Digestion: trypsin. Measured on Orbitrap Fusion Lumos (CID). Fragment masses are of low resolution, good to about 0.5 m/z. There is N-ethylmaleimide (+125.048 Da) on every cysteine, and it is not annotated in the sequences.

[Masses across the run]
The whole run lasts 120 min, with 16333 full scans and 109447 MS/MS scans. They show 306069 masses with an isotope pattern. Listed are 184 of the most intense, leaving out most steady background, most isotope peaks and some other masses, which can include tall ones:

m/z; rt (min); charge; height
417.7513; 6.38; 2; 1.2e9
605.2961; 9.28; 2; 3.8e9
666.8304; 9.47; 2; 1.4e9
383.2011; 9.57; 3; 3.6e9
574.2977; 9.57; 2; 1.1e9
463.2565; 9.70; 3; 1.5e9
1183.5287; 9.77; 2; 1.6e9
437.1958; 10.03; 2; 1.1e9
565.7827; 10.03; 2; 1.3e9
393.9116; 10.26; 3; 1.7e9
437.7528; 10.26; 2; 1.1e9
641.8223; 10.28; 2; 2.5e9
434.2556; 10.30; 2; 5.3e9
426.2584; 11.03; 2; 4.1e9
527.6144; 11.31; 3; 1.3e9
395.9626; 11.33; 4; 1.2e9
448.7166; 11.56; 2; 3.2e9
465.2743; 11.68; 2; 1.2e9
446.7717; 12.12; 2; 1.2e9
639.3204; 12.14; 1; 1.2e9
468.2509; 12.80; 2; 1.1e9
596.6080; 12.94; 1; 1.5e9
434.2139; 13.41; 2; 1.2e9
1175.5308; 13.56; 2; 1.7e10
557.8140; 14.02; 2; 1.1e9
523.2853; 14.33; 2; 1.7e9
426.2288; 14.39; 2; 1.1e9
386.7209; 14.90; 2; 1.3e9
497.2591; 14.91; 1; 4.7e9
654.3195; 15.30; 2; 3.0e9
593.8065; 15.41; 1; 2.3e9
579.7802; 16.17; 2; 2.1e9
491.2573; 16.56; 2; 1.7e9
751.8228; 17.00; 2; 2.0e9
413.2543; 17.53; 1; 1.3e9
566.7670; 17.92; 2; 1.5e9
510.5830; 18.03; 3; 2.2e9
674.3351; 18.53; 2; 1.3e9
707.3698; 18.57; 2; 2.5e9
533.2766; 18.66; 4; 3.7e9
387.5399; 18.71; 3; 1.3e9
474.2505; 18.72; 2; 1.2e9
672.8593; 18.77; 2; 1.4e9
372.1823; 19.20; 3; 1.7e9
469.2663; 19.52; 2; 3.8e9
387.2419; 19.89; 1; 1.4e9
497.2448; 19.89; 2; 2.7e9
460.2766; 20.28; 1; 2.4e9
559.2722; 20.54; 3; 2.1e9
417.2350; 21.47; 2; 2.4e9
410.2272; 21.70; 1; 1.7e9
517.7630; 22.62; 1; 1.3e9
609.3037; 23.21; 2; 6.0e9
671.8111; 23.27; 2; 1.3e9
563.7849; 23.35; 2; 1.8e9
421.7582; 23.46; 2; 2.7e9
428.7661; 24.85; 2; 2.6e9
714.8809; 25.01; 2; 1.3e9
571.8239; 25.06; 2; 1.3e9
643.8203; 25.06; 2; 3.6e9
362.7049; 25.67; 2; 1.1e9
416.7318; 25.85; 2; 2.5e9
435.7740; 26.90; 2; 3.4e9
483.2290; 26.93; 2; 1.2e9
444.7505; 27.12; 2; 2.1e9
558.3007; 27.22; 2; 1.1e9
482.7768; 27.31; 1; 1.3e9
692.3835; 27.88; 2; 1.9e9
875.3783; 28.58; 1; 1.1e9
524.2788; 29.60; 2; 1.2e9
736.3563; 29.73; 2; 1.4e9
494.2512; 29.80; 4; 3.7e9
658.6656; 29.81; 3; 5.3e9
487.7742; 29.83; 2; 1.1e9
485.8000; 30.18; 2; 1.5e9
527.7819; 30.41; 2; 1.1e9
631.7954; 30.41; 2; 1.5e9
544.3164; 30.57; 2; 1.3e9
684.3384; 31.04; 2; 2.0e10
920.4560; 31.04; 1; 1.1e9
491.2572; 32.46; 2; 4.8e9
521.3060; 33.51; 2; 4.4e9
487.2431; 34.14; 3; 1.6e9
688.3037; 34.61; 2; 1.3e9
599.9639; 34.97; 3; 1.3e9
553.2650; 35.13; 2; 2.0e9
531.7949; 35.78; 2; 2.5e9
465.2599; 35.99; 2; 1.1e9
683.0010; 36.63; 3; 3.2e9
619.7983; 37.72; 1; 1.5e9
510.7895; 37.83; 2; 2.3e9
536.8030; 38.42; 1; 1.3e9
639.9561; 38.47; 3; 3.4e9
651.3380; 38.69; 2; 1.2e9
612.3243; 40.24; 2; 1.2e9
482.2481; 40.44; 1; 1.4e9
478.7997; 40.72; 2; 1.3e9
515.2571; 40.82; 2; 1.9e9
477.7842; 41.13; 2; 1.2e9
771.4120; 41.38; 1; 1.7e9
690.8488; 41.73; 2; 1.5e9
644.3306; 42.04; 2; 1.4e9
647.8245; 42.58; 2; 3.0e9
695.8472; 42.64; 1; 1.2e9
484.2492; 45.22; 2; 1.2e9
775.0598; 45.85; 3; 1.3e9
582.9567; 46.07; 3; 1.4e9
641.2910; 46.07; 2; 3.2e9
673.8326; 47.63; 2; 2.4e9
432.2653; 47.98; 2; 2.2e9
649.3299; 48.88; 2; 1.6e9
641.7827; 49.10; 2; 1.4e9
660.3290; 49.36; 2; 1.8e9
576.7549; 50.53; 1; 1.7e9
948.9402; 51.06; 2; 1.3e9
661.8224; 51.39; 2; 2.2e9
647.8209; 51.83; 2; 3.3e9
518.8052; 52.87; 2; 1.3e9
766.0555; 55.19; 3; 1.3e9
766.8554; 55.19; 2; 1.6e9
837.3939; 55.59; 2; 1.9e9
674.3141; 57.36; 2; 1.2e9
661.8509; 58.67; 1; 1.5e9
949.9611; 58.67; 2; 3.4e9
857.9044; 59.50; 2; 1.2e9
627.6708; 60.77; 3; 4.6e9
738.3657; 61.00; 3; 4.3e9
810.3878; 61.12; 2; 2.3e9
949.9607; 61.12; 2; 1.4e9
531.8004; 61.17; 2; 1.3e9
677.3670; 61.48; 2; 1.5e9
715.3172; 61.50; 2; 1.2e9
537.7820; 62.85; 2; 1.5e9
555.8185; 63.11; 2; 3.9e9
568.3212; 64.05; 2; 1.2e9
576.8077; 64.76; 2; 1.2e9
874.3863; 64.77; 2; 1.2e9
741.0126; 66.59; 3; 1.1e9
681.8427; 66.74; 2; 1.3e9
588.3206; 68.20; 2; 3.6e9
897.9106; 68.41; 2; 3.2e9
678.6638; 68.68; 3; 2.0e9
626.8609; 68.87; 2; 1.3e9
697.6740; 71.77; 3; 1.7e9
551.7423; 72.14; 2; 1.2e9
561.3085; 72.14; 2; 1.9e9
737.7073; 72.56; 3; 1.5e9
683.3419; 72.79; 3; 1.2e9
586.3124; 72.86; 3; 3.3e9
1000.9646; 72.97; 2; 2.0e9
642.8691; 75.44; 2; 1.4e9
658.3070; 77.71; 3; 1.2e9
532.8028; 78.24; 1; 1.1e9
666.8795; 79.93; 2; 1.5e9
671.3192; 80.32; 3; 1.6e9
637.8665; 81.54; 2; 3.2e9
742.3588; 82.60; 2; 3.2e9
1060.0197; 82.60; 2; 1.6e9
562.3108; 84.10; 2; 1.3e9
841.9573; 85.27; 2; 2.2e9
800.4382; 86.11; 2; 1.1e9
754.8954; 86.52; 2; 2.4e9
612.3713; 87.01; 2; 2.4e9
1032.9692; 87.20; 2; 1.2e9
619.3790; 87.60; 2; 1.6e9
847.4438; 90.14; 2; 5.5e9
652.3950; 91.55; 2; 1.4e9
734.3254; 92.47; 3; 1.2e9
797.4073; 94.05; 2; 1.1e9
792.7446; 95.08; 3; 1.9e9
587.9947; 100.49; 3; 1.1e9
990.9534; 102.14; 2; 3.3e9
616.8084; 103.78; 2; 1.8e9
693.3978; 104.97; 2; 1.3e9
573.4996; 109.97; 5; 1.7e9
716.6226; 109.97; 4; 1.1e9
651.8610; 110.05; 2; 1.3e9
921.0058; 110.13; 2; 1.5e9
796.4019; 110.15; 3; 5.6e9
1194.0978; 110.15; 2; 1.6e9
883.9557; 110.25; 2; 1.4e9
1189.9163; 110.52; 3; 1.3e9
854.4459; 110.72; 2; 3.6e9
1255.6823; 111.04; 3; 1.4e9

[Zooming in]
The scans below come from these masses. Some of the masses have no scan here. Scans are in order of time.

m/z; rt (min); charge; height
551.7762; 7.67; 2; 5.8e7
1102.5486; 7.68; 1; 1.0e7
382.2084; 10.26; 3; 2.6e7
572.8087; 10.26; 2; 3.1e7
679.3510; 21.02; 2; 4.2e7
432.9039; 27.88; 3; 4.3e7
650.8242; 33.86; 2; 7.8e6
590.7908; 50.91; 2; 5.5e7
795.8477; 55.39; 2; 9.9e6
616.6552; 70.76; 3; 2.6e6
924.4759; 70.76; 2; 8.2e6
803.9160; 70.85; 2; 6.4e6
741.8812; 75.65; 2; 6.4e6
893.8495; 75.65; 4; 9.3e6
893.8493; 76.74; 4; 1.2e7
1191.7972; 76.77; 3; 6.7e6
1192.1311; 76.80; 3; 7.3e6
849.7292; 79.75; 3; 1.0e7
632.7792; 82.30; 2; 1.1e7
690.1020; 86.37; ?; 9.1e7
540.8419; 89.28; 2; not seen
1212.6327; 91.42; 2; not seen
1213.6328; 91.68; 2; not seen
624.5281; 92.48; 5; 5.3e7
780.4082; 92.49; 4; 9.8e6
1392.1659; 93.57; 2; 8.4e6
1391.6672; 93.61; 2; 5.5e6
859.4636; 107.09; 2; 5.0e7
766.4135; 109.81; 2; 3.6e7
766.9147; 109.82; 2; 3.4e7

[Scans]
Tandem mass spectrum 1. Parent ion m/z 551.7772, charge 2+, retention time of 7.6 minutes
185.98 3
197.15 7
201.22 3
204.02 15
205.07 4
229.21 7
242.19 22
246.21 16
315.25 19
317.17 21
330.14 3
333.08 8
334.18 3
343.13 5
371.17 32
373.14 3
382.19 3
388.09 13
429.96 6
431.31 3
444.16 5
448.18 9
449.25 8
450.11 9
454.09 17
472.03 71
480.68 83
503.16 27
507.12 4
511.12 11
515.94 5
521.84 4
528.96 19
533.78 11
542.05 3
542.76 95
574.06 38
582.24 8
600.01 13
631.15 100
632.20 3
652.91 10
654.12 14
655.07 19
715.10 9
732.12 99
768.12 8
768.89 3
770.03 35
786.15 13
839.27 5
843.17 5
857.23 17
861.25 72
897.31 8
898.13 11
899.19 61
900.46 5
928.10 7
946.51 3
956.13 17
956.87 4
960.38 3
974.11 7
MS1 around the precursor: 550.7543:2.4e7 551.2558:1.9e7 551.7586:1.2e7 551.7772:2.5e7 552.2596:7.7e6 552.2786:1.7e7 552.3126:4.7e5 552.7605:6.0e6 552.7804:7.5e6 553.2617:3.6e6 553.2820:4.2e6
Rank 1: AAVETGADAAAR - almost certain
Identified fragments:
* 246.21 = y2
* 317.17 = y3
* 388.09 = y4
* 503.16 = y5
* 574.06 = y6
* 631.15 = y7
* 732.12 = y8
* 861.25 = y9
* 960.38 = y10
* 480.68 = y10++
* 242.19 = b3
* 371.17 = b4
* 472.03 = b5
* 528.96 = b6
* 600.01 = b7
* 715.10 = b8
* 786.15 = b9
* 857.23 = b10
* 928.10 = b11
* 843.17 = y9-H2O
* 454.09 = b5-H2O
* 511.12 = b6-H2O
* 582.24 = b7-H2O
* 768.12 = b9-H2O
* 839.27 = b10-H2O
* 343.13 = a4
* 444.16 = a5
* 542.76 = precursor-H2O++
* 632.20 = y7 isotope

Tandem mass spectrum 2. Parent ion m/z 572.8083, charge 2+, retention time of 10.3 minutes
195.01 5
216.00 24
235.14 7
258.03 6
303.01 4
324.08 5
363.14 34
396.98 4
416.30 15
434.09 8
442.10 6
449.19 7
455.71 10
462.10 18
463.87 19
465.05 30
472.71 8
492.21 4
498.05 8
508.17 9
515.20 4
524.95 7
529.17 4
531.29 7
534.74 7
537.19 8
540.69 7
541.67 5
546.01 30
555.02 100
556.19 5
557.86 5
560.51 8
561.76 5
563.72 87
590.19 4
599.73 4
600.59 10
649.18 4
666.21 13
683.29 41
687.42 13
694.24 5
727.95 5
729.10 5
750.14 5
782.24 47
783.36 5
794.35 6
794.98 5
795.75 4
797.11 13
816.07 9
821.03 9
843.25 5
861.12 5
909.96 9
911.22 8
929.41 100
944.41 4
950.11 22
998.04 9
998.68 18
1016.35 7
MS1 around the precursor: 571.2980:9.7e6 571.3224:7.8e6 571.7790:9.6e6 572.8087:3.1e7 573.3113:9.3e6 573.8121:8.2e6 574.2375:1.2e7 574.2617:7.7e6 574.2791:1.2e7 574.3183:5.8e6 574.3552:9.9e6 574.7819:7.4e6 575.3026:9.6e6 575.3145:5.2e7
Rank 1: SQFVQGTLHK - almost certain
Identified fragments:
* 396.98 = y3
* 498.05 = y4
* 555.02 = y5
* 683.29 = y6
* 782.24 = y7
* 929.41 = y8
* 465.05 = y8++
* 529.17 = y9++
* 216.00 = b2
* 363.14 = b3
* 462.10 = b4
* 590.19 = b5
* 537.19 = y5-H2O
* 666.21 = y6-NH3
* 843.25 = b8-H2O
* 434.09 = a4
* 563.72 = precursor-H2O++
* 556.19 = y5 isotope
* 783.36 = y7 isotope

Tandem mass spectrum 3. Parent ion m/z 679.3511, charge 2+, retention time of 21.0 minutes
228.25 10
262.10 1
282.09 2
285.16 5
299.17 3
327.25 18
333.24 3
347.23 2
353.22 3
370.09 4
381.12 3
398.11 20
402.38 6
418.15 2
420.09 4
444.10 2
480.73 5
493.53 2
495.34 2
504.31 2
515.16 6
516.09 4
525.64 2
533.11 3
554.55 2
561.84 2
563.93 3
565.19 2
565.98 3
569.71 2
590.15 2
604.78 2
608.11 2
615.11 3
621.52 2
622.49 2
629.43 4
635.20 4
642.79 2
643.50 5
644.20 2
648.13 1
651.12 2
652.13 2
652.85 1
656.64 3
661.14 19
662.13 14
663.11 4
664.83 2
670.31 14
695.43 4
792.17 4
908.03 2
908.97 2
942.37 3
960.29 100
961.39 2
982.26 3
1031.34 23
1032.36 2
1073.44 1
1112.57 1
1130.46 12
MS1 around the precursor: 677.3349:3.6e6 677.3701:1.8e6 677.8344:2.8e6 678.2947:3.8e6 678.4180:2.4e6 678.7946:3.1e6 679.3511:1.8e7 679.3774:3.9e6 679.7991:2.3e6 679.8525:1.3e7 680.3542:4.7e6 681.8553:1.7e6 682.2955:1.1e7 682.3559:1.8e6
Rank 1: INVAPAESTDNVK - almost certain
Identified fragments:
* 792.17 = y7
* 960.29 = y9
* 480.73 = y9++
* 1031.34 = y10
* 1130.46 = y11
* 228.25 = b2
* 327.25 = b3
* 398.11 = b4
* 495.34 = b5
* 695.43 = b7
* 942.37 = y9-H2O
* 381.12 = b4-NH3
* 299.17 = a3
* 370.09 = a4
* 670.31 = precursor-H2O++
* 961.39 = y9 isotope
* 1032.36 = y10 isotope

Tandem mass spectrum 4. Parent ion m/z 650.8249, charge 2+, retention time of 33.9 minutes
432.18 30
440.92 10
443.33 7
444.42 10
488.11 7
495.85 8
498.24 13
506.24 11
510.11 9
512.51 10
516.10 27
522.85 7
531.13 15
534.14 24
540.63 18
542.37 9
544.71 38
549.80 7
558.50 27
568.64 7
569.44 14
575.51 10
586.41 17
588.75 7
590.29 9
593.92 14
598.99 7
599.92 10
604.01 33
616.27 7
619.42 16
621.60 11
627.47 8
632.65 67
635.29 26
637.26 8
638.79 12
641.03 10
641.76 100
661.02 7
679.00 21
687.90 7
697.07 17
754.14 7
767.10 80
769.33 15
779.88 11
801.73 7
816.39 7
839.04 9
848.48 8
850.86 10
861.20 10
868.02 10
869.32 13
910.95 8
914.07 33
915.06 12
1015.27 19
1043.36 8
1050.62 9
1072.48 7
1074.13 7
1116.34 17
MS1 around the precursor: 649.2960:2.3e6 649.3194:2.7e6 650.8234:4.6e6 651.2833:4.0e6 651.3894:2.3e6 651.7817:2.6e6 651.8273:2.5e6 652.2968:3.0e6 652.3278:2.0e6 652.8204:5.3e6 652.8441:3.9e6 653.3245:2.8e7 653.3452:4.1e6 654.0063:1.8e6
Rank 1: LATTFYGDPTSK - highly likely
Identified fragments:
* 432.18 = y4
* 604.01 = y6
* 767.10 = y7
* 914.07 = y8
* 1015.27 = y9
* 1116.34 = y10
* 534.14 = b5
* 697.07 = b6
* 754.14 = b7
* 869.32 = b8
* 516.10 = b5-H2O
* 641.76 = precursor-H2O++
* 915.06 = y8 isotope

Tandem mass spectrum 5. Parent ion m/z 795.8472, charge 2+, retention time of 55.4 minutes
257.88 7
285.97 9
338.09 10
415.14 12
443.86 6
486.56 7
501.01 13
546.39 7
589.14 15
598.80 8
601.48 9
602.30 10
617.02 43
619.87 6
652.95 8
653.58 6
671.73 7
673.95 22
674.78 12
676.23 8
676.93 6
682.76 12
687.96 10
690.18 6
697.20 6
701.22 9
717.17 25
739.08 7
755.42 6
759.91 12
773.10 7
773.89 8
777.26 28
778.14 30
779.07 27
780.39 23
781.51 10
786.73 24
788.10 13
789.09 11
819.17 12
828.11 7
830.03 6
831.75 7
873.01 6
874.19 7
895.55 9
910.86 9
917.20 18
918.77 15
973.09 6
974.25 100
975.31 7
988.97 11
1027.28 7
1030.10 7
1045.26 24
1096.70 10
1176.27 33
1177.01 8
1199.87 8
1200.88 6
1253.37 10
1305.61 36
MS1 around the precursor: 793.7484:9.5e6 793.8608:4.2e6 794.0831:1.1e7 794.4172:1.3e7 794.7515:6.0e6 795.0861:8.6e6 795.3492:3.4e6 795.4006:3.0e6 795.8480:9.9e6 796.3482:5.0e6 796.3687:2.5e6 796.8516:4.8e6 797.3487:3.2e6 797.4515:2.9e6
Rank 1: VWEMAGEADTYYR - almost certain
Identified fragments:
* 338.09 = y2
* 501.01 = y3
* 602.30 = y4
* 717.17 = y5
* 788.10 = y6
* 917.20 = y7
* 974.25 = y8
* 1045.26 = y9
* 1176.27 = y10
* 1305.61 = y11
* 285.97 = b2
* 415.14 = b3
* 617.02 = b5
* 673.95 = b6
* 874.19 = b8
* 988.97 = b9
* 1253.37 = b11
* 1027.28 = y9-H2O
* 257.88 = a2
* 589.14 = a5
* 786.73 = precursor-H2O++
* 674.78 = b6 isotope
* 975.31 = y8 isotope

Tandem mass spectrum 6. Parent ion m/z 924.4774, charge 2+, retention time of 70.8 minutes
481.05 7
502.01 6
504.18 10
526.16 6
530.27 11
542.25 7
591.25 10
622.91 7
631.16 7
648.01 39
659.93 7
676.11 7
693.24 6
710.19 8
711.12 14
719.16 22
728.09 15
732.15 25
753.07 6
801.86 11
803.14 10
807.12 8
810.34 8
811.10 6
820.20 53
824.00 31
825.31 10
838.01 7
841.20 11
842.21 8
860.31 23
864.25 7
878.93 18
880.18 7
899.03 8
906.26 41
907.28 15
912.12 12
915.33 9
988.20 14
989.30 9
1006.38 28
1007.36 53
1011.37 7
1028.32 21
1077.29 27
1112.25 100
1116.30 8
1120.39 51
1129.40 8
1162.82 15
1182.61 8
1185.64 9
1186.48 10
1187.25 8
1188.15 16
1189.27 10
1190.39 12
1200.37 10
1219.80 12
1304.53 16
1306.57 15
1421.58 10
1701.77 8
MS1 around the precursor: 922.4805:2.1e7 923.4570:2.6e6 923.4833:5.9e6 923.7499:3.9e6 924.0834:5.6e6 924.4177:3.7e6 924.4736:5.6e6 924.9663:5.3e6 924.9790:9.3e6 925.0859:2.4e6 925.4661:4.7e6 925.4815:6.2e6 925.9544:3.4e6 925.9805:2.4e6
Rank 1: LNQADSVIFQTENQLK - almost certain
Identified fragments:
* 502.01 = y4
* 631.16 = y5
* 732.15 = y6
* 860.31 = y7
* 1007.36 = y8
* 504.18 = y8++
* 1120.39 = y9
* 1306.57 = y11
* 1421.58 = y12
* 542.25 = b5
* 728.09 = b7
* 841.20 = b8
* 988.20 = b9
* 1116.30 = b10
* 1701.77 = b15
* 801.86 = y14-H2O++
* 710.19 = b7-H2O
* 1200.37 = b11-NH3
* 711.12 = b7-NH3 or y12++
* 915.33 = precursor-H2O++
* 989.30 = b9 isotope

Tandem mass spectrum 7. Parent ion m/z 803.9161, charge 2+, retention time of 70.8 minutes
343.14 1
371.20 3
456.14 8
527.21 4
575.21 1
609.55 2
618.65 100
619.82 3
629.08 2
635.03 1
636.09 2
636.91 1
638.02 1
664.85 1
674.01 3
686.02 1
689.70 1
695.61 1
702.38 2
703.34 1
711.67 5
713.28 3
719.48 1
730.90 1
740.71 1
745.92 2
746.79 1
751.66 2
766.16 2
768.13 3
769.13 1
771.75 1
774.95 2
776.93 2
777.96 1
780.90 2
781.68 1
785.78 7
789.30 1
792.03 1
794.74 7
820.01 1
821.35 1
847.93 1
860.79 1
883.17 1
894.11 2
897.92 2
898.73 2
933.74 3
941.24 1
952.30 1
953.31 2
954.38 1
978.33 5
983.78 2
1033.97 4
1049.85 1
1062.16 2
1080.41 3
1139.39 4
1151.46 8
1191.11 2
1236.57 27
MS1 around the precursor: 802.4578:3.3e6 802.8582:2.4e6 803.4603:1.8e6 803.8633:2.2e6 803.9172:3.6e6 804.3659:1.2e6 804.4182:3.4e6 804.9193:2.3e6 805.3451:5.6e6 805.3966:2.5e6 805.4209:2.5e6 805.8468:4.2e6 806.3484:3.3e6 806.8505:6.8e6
Rank 1: ALGEPPTCSVAPAIR - almost certain
Identified fragments:
* 456.14 = y4
* 527.21 = y5
* 713.28 = y7
* 1139.39 = y10
* 1236.57 = y11
* 618.65 = y11++
* 711.67 = y13++
* 371.20 = b4
* 1080.41 = b10
* 1151.46 = b11
* 794.74 = precursor-H2O++

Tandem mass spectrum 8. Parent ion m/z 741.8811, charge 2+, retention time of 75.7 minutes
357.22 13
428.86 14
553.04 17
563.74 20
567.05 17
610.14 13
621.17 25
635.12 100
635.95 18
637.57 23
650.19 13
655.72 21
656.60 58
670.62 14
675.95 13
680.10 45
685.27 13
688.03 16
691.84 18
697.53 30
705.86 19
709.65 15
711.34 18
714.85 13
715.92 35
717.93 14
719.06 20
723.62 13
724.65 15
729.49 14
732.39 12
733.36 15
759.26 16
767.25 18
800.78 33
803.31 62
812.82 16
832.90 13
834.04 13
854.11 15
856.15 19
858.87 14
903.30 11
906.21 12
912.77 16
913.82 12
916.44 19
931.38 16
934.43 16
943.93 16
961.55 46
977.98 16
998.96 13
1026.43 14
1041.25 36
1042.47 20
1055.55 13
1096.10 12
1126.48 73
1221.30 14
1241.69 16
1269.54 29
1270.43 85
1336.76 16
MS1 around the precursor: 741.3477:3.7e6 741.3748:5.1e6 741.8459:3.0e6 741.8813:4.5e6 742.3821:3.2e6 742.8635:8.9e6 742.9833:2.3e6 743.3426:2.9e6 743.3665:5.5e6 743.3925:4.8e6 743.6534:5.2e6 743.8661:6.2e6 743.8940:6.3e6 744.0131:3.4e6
Rank 1: AAVDPLLSYYTNR - more likely than not
Identified fragments:
* 553.04 = y4
* 715.92 = y5
* 803.31 = y6
* 916.44 = y7
* 1126.48 = y9
* 563.74 = y9++
* 1241.69 = y10
* 621.17 = y10++
* 357.22 = b4
* 567.05 = b6
* 680.10 = b7
* 767.25 = b8

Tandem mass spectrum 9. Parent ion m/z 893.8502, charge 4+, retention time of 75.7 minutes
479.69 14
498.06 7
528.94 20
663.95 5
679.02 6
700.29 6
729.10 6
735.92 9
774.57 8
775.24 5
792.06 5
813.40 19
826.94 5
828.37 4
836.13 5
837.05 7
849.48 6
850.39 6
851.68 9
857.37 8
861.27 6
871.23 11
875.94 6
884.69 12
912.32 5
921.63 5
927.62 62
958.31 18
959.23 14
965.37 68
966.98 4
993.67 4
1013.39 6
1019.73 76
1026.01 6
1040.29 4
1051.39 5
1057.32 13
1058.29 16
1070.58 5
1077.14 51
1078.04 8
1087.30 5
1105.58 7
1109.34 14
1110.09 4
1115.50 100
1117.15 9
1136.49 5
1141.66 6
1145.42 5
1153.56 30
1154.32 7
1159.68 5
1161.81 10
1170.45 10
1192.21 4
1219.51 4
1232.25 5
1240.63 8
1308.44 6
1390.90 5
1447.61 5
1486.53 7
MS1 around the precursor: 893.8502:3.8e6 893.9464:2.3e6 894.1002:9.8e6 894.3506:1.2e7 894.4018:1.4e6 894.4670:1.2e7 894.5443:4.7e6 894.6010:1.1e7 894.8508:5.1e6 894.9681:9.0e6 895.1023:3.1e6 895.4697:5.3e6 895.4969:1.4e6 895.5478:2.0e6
Rank 1: LDDGDYLCDDGCHNSCPSCTPGQTQHYK - almost certain
Identified fragments:
* 958.31 = y8
* 479.69 = y8++
* 850.39 = y13++
* 1019.73 = y16++
* 1161.81 = y18++
* 1219.51 = y19++
* 813.40 = y19+++
* 851.68 = y20+++
* 927.62 = y21+++
* 1447.61 = y22++
* 965.37 = y22+++
* 1058.29 = y24+++
* 1077.14 = y25+++
* 1115.50 = y26+++
* 1051.39 = b16++
* 884.69 = b14-H2O++ or y14-H2O++
* 959.23 = y8 isotope

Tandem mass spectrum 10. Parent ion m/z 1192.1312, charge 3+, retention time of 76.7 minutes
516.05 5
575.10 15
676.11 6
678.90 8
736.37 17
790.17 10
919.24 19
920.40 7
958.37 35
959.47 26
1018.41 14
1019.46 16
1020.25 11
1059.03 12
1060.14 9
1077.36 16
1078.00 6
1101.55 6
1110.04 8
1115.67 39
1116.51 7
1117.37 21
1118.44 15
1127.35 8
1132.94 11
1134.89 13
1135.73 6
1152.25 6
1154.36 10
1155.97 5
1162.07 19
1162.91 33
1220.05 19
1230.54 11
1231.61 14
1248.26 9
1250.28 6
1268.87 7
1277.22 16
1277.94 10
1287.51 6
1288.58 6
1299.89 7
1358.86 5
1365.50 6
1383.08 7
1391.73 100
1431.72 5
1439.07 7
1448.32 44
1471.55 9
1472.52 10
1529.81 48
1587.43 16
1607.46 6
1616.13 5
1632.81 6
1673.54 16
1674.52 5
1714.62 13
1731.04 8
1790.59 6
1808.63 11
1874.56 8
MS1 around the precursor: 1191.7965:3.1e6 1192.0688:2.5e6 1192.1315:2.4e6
Rank 1: LDDGDYLCDDGCHN[Deamidated]SCPSCTPGQTQHYK as its M+1 isotope - more likely than not; LDDGDYLCDDGCHNSCPSCTPGQTQHYK as its M+2 isotope - less likely
The 1 Da shift has two readings: isotope or deamidation.
Identified fragments for the leading candidate:
* 575.10 = y4
* 676.11 = y5
* 958.37 = y8
* 1287.51 = y10
* 1471.55 = y12
* 736.37 = y12++
* 1162.91 = y18++
* 1220.05 = y19++
* 1277.22 = y20++
* 1391.73 = y21++
* 1448.32 = y22++
* 1529.81 = y23++
* 1587.43 = y24++
* 1077.36 = y25+++
* 1673.54 = y26++
* 1115.67 = y26+++
* 1731.04 = y27++
* 516.05 = b5
* 1250.28 = b10
* 1874.56 = b15
* 1632.81 = b26++
* 1714.62 = b27++
* 1439.07 = y22-H2O++
* 1117.37 = b9-H2O
* 1134.89 = b18-H2O++
* 1154.36 = y27+++ or y18-NH3++
* 959.47 = y8 isotope
* 1118.44 = b9-H2O isotope
* 1288.58 = y10 isotope
* 1472.52 = y12 isotope

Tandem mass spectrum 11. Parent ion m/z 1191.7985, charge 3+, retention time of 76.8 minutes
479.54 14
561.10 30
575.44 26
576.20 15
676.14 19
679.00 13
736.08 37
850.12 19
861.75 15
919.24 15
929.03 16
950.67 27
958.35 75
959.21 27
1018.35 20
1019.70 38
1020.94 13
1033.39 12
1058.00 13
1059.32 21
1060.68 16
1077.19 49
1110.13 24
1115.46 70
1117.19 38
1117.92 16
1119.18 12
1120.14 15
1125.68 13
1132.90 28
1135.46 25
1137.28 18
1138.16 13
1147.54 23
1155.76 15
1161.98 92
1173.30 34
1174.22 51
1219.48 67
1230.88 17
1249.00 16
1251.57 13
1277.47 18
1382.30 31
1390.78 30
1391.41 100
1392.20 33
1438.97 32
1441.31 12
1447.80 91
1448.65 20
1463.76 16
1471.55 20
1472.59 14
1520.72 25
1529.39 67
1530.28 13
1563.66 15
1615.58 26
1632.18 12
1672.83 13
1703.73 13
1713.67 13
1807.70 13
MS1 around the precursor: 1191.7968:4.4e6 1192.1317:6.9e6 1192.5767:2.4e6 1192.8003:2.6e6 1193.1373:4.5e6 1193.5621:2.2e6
Rank 1: LDDGDYLCDDGCHNSCPSCTPGQTQHYK as its M+1 isotope - almost certain
Identified fragments:
* 575.44 = y4
* 676.14 = y5
* 958.35 = y8
* 1059.32 = y9
* 1471.55 = y12
* 1019.70 = y16++
* 1161.98 = y18++
* 1219.48 = y19++
* 1277.47 = y20++
* 1391.41 = y21++
* 1447.80 = y22++
* 1529.39 = y23++
* 1615.58 = y25++
* 1077.19 = y25+++
* 1672.83 = y26++
* 1115.46 = y26+++
* 1135.46 = b9
* 1563.66 = b25++
* 1632.18 = b26++
* 1713.67 = b27++
* 959.21 = y8 isotope
* 1472.59 = y12 isotope

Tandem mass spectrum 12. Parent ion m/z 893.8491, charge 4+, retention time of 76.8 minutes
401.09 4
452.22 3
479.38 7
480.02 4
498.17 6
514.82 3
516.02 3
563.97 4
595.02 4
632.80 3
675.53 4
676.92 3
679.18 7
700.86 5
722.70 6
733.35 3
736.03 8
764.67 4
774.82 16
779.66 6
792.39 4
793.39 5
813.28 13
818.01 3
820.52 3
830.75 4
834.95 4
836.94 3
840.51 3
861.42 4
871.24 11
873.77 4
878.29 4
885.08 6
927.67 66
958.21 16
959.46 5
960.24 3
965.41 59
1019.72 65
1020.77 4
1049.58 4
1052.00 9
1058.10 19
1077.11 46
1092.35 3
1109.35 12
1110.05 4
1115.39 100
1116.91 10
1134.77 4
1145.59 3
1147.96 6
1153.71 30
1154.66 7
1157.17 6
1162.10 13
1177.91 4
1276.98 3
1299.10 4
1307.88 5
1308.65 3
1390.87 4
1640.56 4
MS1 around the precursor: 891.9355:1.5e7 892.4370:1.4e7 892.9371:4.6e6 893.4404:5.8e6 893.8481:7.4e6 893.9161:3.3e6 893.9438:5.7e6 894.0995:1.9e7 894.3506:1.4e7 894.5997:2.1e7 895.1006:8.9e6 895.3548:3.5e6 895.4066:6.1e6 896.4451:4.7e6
Same precursor as scan 9. The peaks in common include scan 9's y16++, y18++, y19+++, y21+++, y22+++, y24+++, y25+++ and y26+++.
Rank 1: LDDGDYLCDDGCHNSCPSCTPGQTQHYK - almost certain
Identified fragments:
* 861.42 = y7
* 958.21 = y8
* 1019.72 = y16++
* 1162.10 = y18++
* 813.28 = y19+++
* 1276.98 = y20++
* 927.67 = y21+++
* 965.41 = y22+++
* 1058.10 = y24+++
* 1077.11 = y25+++
* 1115.39 = y26+++
* 401.09 = b4
* 679.18 = b6
* 792.39 = b7
* 836.94 = b13++
* 1307.88 = b20++
* 498.17 = b5-H2O

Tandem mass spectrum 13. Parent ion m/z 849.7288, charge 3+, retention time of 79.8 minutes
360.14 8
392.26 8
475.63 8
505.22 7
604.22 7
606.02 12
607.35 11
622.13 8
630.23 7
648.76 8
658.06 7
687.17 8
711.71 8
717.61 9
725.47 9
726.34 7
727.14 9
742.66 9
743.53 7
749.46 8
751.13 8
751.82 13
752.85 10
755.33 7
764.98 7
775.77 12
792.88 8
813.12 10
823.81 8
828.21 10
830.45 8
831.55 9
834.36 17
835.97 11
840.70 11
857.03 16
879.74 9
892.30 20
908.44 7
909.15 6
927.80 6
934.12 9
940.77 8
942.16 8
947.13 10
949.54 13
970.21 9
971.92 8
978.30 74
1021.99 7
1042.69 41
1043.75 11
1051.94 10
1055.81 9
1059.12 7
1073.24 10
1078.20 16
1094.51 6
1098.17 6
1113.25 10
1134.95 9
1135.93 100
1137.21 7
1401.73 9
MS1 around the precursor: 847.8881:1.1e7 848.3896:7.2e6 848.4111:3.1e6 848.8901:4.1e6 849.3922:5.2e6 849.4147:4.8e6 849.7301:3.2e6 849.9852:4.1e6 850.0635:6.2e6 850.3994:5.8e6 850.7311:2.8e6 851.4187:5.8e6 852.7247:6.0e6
Rank 1: unidentified

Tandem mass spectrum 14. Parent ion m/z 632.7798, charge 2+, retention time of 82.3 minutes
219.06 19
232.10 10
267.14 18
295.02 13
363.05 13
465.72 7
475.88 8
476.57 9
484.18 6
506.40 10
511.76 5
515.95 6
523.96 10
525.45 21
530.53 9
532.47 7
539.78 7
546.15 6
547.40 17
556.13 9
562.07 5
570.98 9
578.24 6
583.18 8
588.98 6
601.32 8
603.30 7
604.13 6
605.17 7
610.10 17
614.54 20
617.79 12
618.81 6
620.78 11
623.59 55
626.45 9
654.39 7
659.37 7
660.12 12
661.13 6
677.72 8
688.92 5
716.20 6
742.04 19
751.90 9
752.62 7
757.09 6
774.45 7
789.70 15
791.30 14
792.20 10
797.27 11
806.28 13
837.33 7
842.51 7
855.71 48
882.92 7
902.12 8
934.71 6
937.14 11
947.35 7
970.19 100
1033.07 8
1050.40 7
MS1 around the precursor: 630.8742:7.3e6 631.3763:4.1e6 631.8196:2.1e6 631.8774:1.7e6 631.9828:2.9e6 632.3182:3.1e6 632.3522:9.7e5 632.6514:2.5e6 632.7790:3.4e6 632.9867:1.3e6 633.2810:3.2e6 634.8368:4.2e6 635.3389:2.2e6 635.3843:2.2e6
Rank 1: YMSMEFLMGR - almost certain
Identified fragments:
* 232.10 = y2
* 363.05 = y3
* 970.19 = y8
* 295.02 = b2
* 267.14 = a2
* 623.59 = precursor-H2O++

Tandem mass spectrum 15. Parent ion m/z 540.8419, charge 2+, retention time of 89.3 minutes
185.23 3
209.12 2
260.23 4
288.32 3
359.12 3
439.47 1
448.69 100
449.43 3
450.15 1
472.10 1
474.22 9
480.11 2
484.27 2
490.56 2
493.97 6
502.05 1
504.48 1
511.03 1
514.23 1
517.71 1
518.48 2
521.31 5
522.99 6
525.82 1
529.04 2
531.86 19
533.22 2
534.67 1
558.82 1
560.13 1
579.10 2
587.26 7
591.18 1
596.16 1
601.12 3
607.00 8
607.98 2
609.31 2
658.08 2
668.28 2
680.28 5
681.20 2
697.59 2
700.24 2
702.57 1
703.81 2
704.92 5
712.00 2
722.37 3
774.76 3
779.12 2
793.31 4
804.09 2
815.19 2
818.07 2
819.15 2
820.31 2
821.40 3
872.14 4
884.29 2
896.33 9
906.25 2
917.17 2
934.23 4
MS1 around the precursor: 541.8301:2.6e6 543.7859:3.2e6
Rank 1: LAPVVEALLR - almost certain
Identified fragments:
* 601.12 = y5
* 896.33 = y8
* 448.69 = y8++
* 484.27 = y9++
* 480.11 = b5
* 680.28 = b7
* 793.31 = b8
* 906.25 = b9
* 531.86 = precursor-H2O++
* 681.20 = b7 isotope

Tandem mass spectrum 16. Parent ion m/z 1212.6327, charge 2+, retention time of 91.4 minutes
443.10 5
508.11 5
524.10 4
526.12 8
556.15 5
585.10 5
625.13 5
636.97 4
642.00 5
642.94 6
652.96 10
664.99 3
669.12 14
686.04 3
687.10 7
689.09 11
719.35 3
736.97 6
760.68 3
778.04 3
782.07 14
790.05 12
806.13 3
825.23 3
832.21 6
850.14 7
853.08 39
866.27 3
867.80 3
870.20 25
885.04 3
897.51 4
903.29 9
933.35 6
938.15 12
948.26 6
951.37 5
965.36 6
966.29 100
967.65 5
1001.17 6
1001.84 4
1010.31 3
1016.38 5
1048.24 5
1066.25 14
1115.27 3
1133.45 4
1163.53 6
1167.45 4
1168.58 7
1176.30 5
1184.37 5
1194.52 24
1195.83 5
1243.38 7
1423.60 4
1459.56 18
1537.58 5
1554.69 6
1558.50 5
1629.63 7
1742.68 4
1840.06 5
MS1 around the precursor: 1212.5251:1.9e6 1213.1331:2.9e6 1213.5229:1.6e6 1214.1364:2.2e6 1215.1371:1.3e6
Rank 1: QLVANGVIAVSEGANMPSTPEAIR - almost certain
Identified fragments:
* 585.10 = y5
* 686.04 = y6
* 870.20 = y8
* 1001.17 = y9
* 1115.27 = y10
* 1243.38 = y12
* 1459.56 = y14
* 1558.50 = y15
* 1629.63 = y16
* 1742.68 = y17
* 526.12 = b5
* 866.27 = b9
* 965.36 = b10
* 1423.60 = b15
* 1554.69 = b16
* 669.12 = y6-NH3
* 853.08 = y8-NH3
* 508.11 = b5-H2O
* 948.26 = b10-NH3
* 1163.53 = b12-H2O
* 1537.58 = b16-NH3

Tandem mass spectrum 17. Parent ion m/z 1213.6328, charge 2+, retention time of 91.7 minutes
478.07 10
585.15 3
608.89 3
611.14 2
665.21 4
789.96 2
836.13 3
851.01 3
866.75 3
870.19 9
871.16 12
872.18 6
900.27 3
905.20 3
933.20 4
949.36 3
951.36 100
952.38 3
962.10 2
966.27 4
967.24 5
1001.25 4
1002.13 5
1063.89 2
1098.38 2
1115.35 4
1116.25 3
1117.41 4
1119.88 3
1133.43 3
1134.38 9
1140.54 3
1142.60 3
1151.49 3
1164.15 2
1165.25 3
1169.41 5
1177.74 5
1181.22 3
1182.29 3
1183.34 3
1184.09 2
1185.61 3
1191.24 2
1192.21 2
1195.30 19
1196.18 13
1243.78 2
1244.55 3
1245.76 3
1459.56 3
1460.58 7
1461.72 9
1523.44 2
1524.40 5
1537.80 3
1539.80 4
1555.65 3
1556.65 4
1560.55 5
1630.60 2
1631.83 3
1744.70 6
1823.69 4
Rank 1: QLVANGVIAVSEGANMPSTPEAIR as its M+2 isotope - about even; QLVAN[Deamidated]GVIAVSEGANMPSTPEAIR as its M+1 isotope - less likely; QLVANGVIAVSEGAN[Deamidated]MPSTPEAIR as its M+1 isotope - less likely
The 1 Da shift has two readings: isotope or deamidation.
Identified fragments for the leading candidate:
* 585.15 = y5
* 870.19 = y8
* 1001.25 = y9
* 1115.35 = y10
* 1459.56 = y14
* 1098.38 = y10-NH3
* 1169.41 = y11-NH3
* 1823.69 = y18-H2O
* 665.21 = b7-NH3
* 1116.25 = y10 isotope

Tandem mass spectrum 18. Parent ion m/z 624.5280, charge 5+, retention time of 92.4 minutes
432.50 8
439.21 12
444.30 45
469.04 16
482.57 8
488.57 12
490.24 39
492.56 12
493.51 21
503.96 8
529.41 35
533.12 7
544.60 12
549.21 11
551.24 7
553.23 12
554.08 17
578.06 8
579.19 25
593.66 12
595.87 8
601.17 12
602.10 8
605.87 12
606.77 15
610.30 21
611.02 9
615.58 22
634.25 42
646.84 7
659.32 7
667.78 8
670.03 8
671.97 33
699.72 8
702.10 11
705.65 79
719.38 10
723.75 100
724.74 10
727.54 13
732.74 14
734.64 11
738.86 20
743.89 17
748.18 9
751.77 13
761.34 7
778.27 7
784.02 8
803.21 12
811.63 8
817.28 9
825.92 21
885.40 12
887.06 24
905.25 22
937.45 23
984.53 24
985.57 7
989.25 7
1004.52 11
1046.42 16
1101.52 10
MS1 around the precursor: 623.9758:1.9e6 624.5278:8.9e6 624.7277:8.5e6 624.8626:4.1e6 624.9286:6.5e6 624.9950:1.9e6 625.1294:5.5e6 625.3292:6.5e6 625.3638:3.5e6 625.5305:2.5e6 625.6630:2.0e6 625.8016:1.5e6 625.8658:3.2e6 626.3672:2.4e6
Rank 1: LLSHCLLVTLASHHPADFTPAVHASLDK - highly likely
Identified fragments:
* 533.12 = y5
* 937.45 = y9
* 490.24 = y14+++
* 634.25 = y18+++
* 671.97 = y19+++
* 705.65 = y20+++
* 1004.52 = b8
* 825.92 = b14++

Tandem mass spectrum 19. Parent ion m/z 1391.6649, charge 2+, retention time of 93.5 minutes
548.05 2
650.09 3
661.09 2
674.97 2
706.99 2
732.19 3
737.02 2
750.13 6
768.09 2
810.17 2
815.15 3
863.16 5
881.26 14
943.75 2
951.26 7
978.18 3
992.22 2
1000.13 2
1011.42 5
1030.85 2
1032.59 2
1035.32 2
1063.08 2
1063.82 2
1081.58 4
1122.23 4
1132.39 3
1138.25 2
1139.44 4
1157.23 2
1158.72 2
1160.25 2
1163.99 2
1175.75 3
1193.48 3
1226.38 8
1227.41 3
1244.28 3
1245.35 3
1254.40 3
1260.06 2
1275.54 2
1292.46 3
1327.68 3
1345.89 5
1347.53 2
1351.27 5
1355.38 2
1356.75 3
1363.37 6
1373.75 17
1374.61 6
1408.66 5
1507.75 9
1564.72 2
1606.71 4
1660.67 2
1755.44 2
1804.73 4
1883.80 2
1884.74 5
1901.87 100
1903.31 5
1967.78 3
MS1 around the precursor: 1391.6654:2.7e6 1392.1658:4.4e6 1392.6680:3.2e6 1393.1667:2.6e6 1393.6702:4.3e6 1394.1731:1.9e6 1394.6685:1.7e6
Rank 1: ASGYEEIMPPTVVNTASGYGTGQLPDK - highly likely
Identified fragments:
* 815.15 = y8
* 1035.32 = y10
* 1193.48 = y12
* 1408.66 = y14
* 1507.75 = y15
* 1606.71 = y16
* 1901.87 = y19
* 1138.25 = y22++
* 750.13 = b7
* 881.26 = b8
* 1275.54 = b12
* 1660.67 = b16
* 1967.78 = b19
* 1883.80 = y19-H2O
* 1884.74 = y19-NH3
* 732.19 = b7-H2O
* 863.16 = b8-H2O

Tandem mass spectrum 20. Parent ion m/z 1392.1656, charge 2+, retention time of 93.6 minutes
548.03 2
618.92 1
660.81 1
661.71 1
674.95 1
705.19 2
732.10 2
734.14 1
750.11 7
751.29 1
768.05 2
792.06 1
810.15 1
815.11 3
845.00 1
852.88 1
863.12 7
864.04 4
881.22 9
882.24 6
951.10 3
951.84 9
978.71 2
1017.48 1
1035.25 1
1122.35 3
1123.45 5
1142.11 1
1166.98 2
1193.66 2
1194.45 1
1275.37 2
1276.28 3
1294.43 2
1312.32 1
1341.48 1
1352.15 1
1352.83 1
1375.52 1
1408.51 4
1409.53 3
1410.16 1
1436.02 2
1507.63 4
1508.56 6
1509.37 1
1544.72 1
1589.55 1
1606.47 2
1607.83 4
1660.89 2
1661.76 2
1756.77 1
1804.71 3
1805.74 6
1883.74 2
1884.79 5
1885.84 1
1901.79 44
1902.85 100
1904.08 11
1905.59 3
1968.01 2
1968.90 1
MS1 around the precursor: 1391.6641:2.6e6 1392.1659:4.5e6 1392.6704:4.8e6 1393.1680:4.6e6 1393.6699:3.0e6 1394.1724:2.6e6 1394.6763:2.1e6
Rank 1: ASGYEEIMPPTVVNTASGYGTGQLPDK as its M+1 isotope - highly likely; ASGYEEIMPPTVVN[Deamidated]TASGYGTGQLPDK - less likely
The 1 Da shift has two readings: isotope or deamidation.
Identified fragments for the leading candidate:
* 1122.35 = y11
* 1294.43 = y13
* 1408.51 = y14
* 1507.63 = y15
* 1901.79 = y19
* 951.84 = y19++
* 750.11 = b7
* 881.22 = b8
* 1275.37 = b12
* 1884.79 = y19-NH3
* 863.12 = b8-H2O
* 751.29 = b7 isotope
* 864.04 = b8-H2O isotope
* 882.24 = b8 isotope
* 1409.53 = y14 isotope
* 1885.84 = y19-NH3 isotope

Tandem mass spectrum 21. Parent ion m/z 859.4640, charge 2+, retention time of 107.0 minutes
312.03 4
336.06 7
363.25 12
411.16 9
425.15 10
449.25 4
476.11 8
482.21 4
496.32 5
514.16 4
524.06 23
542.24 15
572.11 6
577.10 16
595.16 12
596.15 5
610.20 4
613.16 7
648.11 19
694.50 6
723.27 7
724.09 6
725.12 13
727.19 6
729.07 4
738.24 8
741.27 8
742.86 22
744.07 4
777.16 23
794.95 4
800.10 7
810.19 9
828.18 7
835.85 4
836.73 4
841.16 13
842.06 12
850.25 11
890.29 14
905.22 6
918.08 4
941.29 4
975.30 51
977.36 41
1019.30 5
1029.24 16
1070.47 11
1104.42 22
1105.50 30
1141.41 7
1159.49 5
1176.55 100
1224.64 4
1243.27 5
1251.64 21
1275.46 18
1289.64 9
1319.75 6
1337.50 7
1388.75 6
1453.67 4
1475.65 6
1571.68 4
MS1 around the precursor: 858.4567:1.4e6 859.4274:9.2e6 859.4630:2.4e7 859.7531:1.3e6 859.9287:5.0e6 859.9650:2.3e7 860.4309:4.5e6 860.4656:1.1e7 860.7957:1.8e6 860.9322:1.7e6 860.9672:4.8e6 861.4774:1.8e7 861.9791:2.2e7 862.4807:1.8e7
Rank 1: ELSLVAQSIEATLSEK - almost certain
Identified fragments:
* 363.25 = y3
* 476.11 = y4
* 577.10 = y5
* 648.11 = y6
* 777.16 = y7
* 890.29 = y8
* 977.36 = y9
* 1105.50 = y10
* 1176.55 = y11
* 1275.46 = y12
* 1388.75 = y13
* 1475.65 = y14
* 738.24 = y14++
* 794.95 = y15++
* 542.24 = b5
* 613.16 = b6
* 741.27 = b7
* 828.18 = b8
* 941.29 = b9
* 1070.47 = b10
* 1141.41 = b11
* 1159.49 = y11-NH3
* 312.03 = b3-H2O
* 425.15 = b4-H2O
* 524.06 = b5-H2O
* 595.16 = b6-H2O
* 723.27 = b7-H2O
* 810.19 = b8-H2O
* 1224.64 = b12-H2O
* 1337.50 = b13-H2O
* 514.16 = a5
* 850.25 = precursor-H2O++
* 596.15 = b6-H2O isotope

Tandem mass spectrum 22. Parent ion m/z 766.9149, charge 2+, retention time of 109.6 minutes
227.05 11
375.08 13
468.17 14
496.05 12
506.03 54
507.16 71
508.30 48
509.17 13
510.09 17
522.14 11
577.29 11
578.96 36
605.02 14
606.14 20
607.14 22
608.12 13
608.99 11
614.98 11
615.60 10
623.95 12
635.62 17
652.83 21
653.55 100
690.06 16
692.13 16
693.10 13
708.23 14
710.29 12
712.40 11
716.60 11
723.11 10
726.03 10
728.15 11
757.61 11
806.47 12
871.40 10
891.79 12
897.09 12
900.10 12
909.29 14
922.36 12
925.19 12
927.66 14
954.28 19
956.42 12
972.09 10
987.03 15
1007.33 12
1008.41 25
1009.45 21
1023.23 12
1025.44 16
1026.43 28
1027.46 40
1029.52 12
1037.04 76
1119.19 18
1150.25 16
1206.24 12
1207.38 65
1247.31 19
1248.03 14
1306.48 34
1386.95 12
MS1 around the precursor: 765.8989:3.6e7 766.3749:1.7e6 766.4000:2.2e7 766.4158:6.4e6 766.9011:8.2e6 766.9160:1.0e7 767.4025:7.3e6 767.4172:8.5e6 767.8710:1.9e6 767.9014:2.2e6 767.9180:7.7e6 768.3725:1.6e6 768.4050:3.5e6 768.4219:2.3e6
Rank 1: ILVGLDTQ[Deamidated]LGFCK - highly likely
Identified fragments:
* 375.08 = y2
* 522.14 = y3
* 578.96 = y4
* 692.13 = y5
* 922.36 = y7
* 1037.04 = y8
* 1150.25 = y9
* 1207.38 = y10
* 1306.48 = y11
* 653.55 = y11++
* 710.29 = y12++
* 227.05 = b2
* 496.05 = b5
* 954.28 = b9
* 468.17 = a5
* 757.61 = precursor-H2O++

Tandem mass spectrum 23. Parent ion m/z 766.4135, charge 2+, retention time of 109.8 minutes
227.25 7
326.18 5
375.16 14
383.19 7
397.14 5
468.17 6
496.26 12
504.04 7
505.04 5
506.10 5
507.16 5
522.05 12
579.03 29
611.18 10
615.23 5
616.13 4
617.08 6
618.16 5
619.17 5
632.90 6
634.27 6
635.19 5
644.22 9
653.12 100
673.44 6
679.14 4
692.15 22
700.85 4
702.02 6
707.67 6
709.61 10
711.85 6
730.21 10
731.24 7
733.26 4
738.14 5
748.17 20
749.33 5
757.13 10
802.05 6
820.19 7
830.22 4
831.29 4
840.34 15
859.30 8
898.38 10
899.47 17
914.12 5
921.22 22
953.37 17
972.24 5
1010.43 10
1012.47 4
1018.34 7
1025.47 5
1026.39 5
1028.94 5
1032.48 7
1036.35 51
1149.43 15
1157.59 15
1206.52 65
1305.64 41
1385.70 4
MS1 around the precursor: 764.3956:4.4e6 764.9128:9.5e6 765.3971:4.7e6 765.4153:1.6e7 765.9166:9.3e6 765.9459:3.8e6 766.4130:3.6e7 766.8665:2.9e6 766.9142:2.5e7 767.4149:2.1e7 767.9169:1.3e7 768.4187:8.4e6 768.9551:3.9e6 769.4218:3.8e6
Compared with scan 22, this peptide measures about 1.00 Da lighter. Recurring here: that scan's b5, y2, y3, y4, y5 and y11++.
Rank 1: ILVGLDTQLGFCK - almost certain
Identified fragments:
* 375.16 = y2
* 522.05 = y3
* 579.03 = y4
* 692.15 = y5
* 820.19 = y6
* 921.22 = y7
* 1036.35 = y8
* 1149.43 = y9
* 1206.52 = y10
* 1305.64 = y11
* 653.12 = y11++
* 709.61 = y12++
* 326.18 = b3
* 383.19 = b4
* 496.26 = b5
* 611.18 = b6
* 840.34 = b8
* 953.37 = b9
* 1010.43 = b10
* 1157.59 = b11
* 1385.70 = b12
* 504.04 = y3-H2O
* 1018.34 = y8-H2O
* 644.22 = y11-H2O++
* 468.17 = a5
* 757.13 = precursor-H2O++

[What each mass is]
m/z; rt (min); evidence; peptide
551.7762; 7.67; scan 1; AAVETGADAAAR
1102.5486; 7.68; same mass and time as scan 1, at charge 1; AAVETGADAAAR
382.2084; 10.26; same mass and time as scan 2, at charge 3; SQFVQGTLHK
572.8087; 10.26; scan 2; SQFVQGTLHK
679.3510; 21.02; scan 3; INVAPAESTDNVK
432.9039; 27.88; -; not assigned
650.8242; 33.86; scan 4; LATTFYGDPTSK
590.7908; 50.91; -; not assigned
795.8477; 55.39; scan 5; VWEMAGEADTYYR
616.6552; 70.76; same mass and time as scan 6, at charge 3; LNQADSVIFQTENQLK
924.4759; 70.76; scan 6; LNQADSVIFQTENQLK
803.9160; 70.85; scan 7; ALGEPPTCSVAPAIR
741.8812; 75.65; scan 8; AAVDPLLSYYTNR (uncertain)
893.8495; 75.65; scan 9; LDDGDYLCDDGCHNSCPSCTPGQTQHYK
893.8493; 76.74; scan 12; LDDGDYLCDDGCHNSCPSCTPGQTQHYK
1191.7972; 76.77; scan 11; LDDGDYLCDDGCHNSCPSCTPGQTQHYK as its M+1 isotope
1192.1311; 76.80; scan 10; LDDGDYLCDDGCHN[Deamidated]SCPSCTPGQTQHYK as its M+1 isotope (uncertain)
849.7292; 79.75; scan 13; not assigned
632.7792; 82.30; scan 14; YMSMEFLMGR
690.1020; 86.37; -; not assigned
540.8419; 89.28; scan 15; LAPVVEALLR
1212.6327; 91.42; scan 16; QLVANGVIAVSEGANMPSTPEAIR
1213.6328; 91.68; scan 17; QLVANGVIAVSEGANMPSTPEAIR as its M+2 isotope (only a guess)
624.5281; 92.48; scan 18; LLSHCLLVTLASHHPADFTPAVHASLDK
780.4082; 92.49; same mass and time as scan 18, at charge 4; LLSHCLLVTLASHHPADFTPAVHASLDK
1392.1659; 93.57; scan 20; ASGYEEIMPPTVVNTASGYGTGQLPDK as its M+1 isotope
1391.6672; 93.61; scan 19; ASGYEEIMPPTVVNTASGYGTGQLPDK
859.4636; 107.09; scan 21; ELSLVAQSIEATLSEK
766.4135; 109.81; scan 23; ILVGLDTQLGFCK
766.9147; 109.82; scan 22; ILVGLDTQ[Deamidated]LGFCK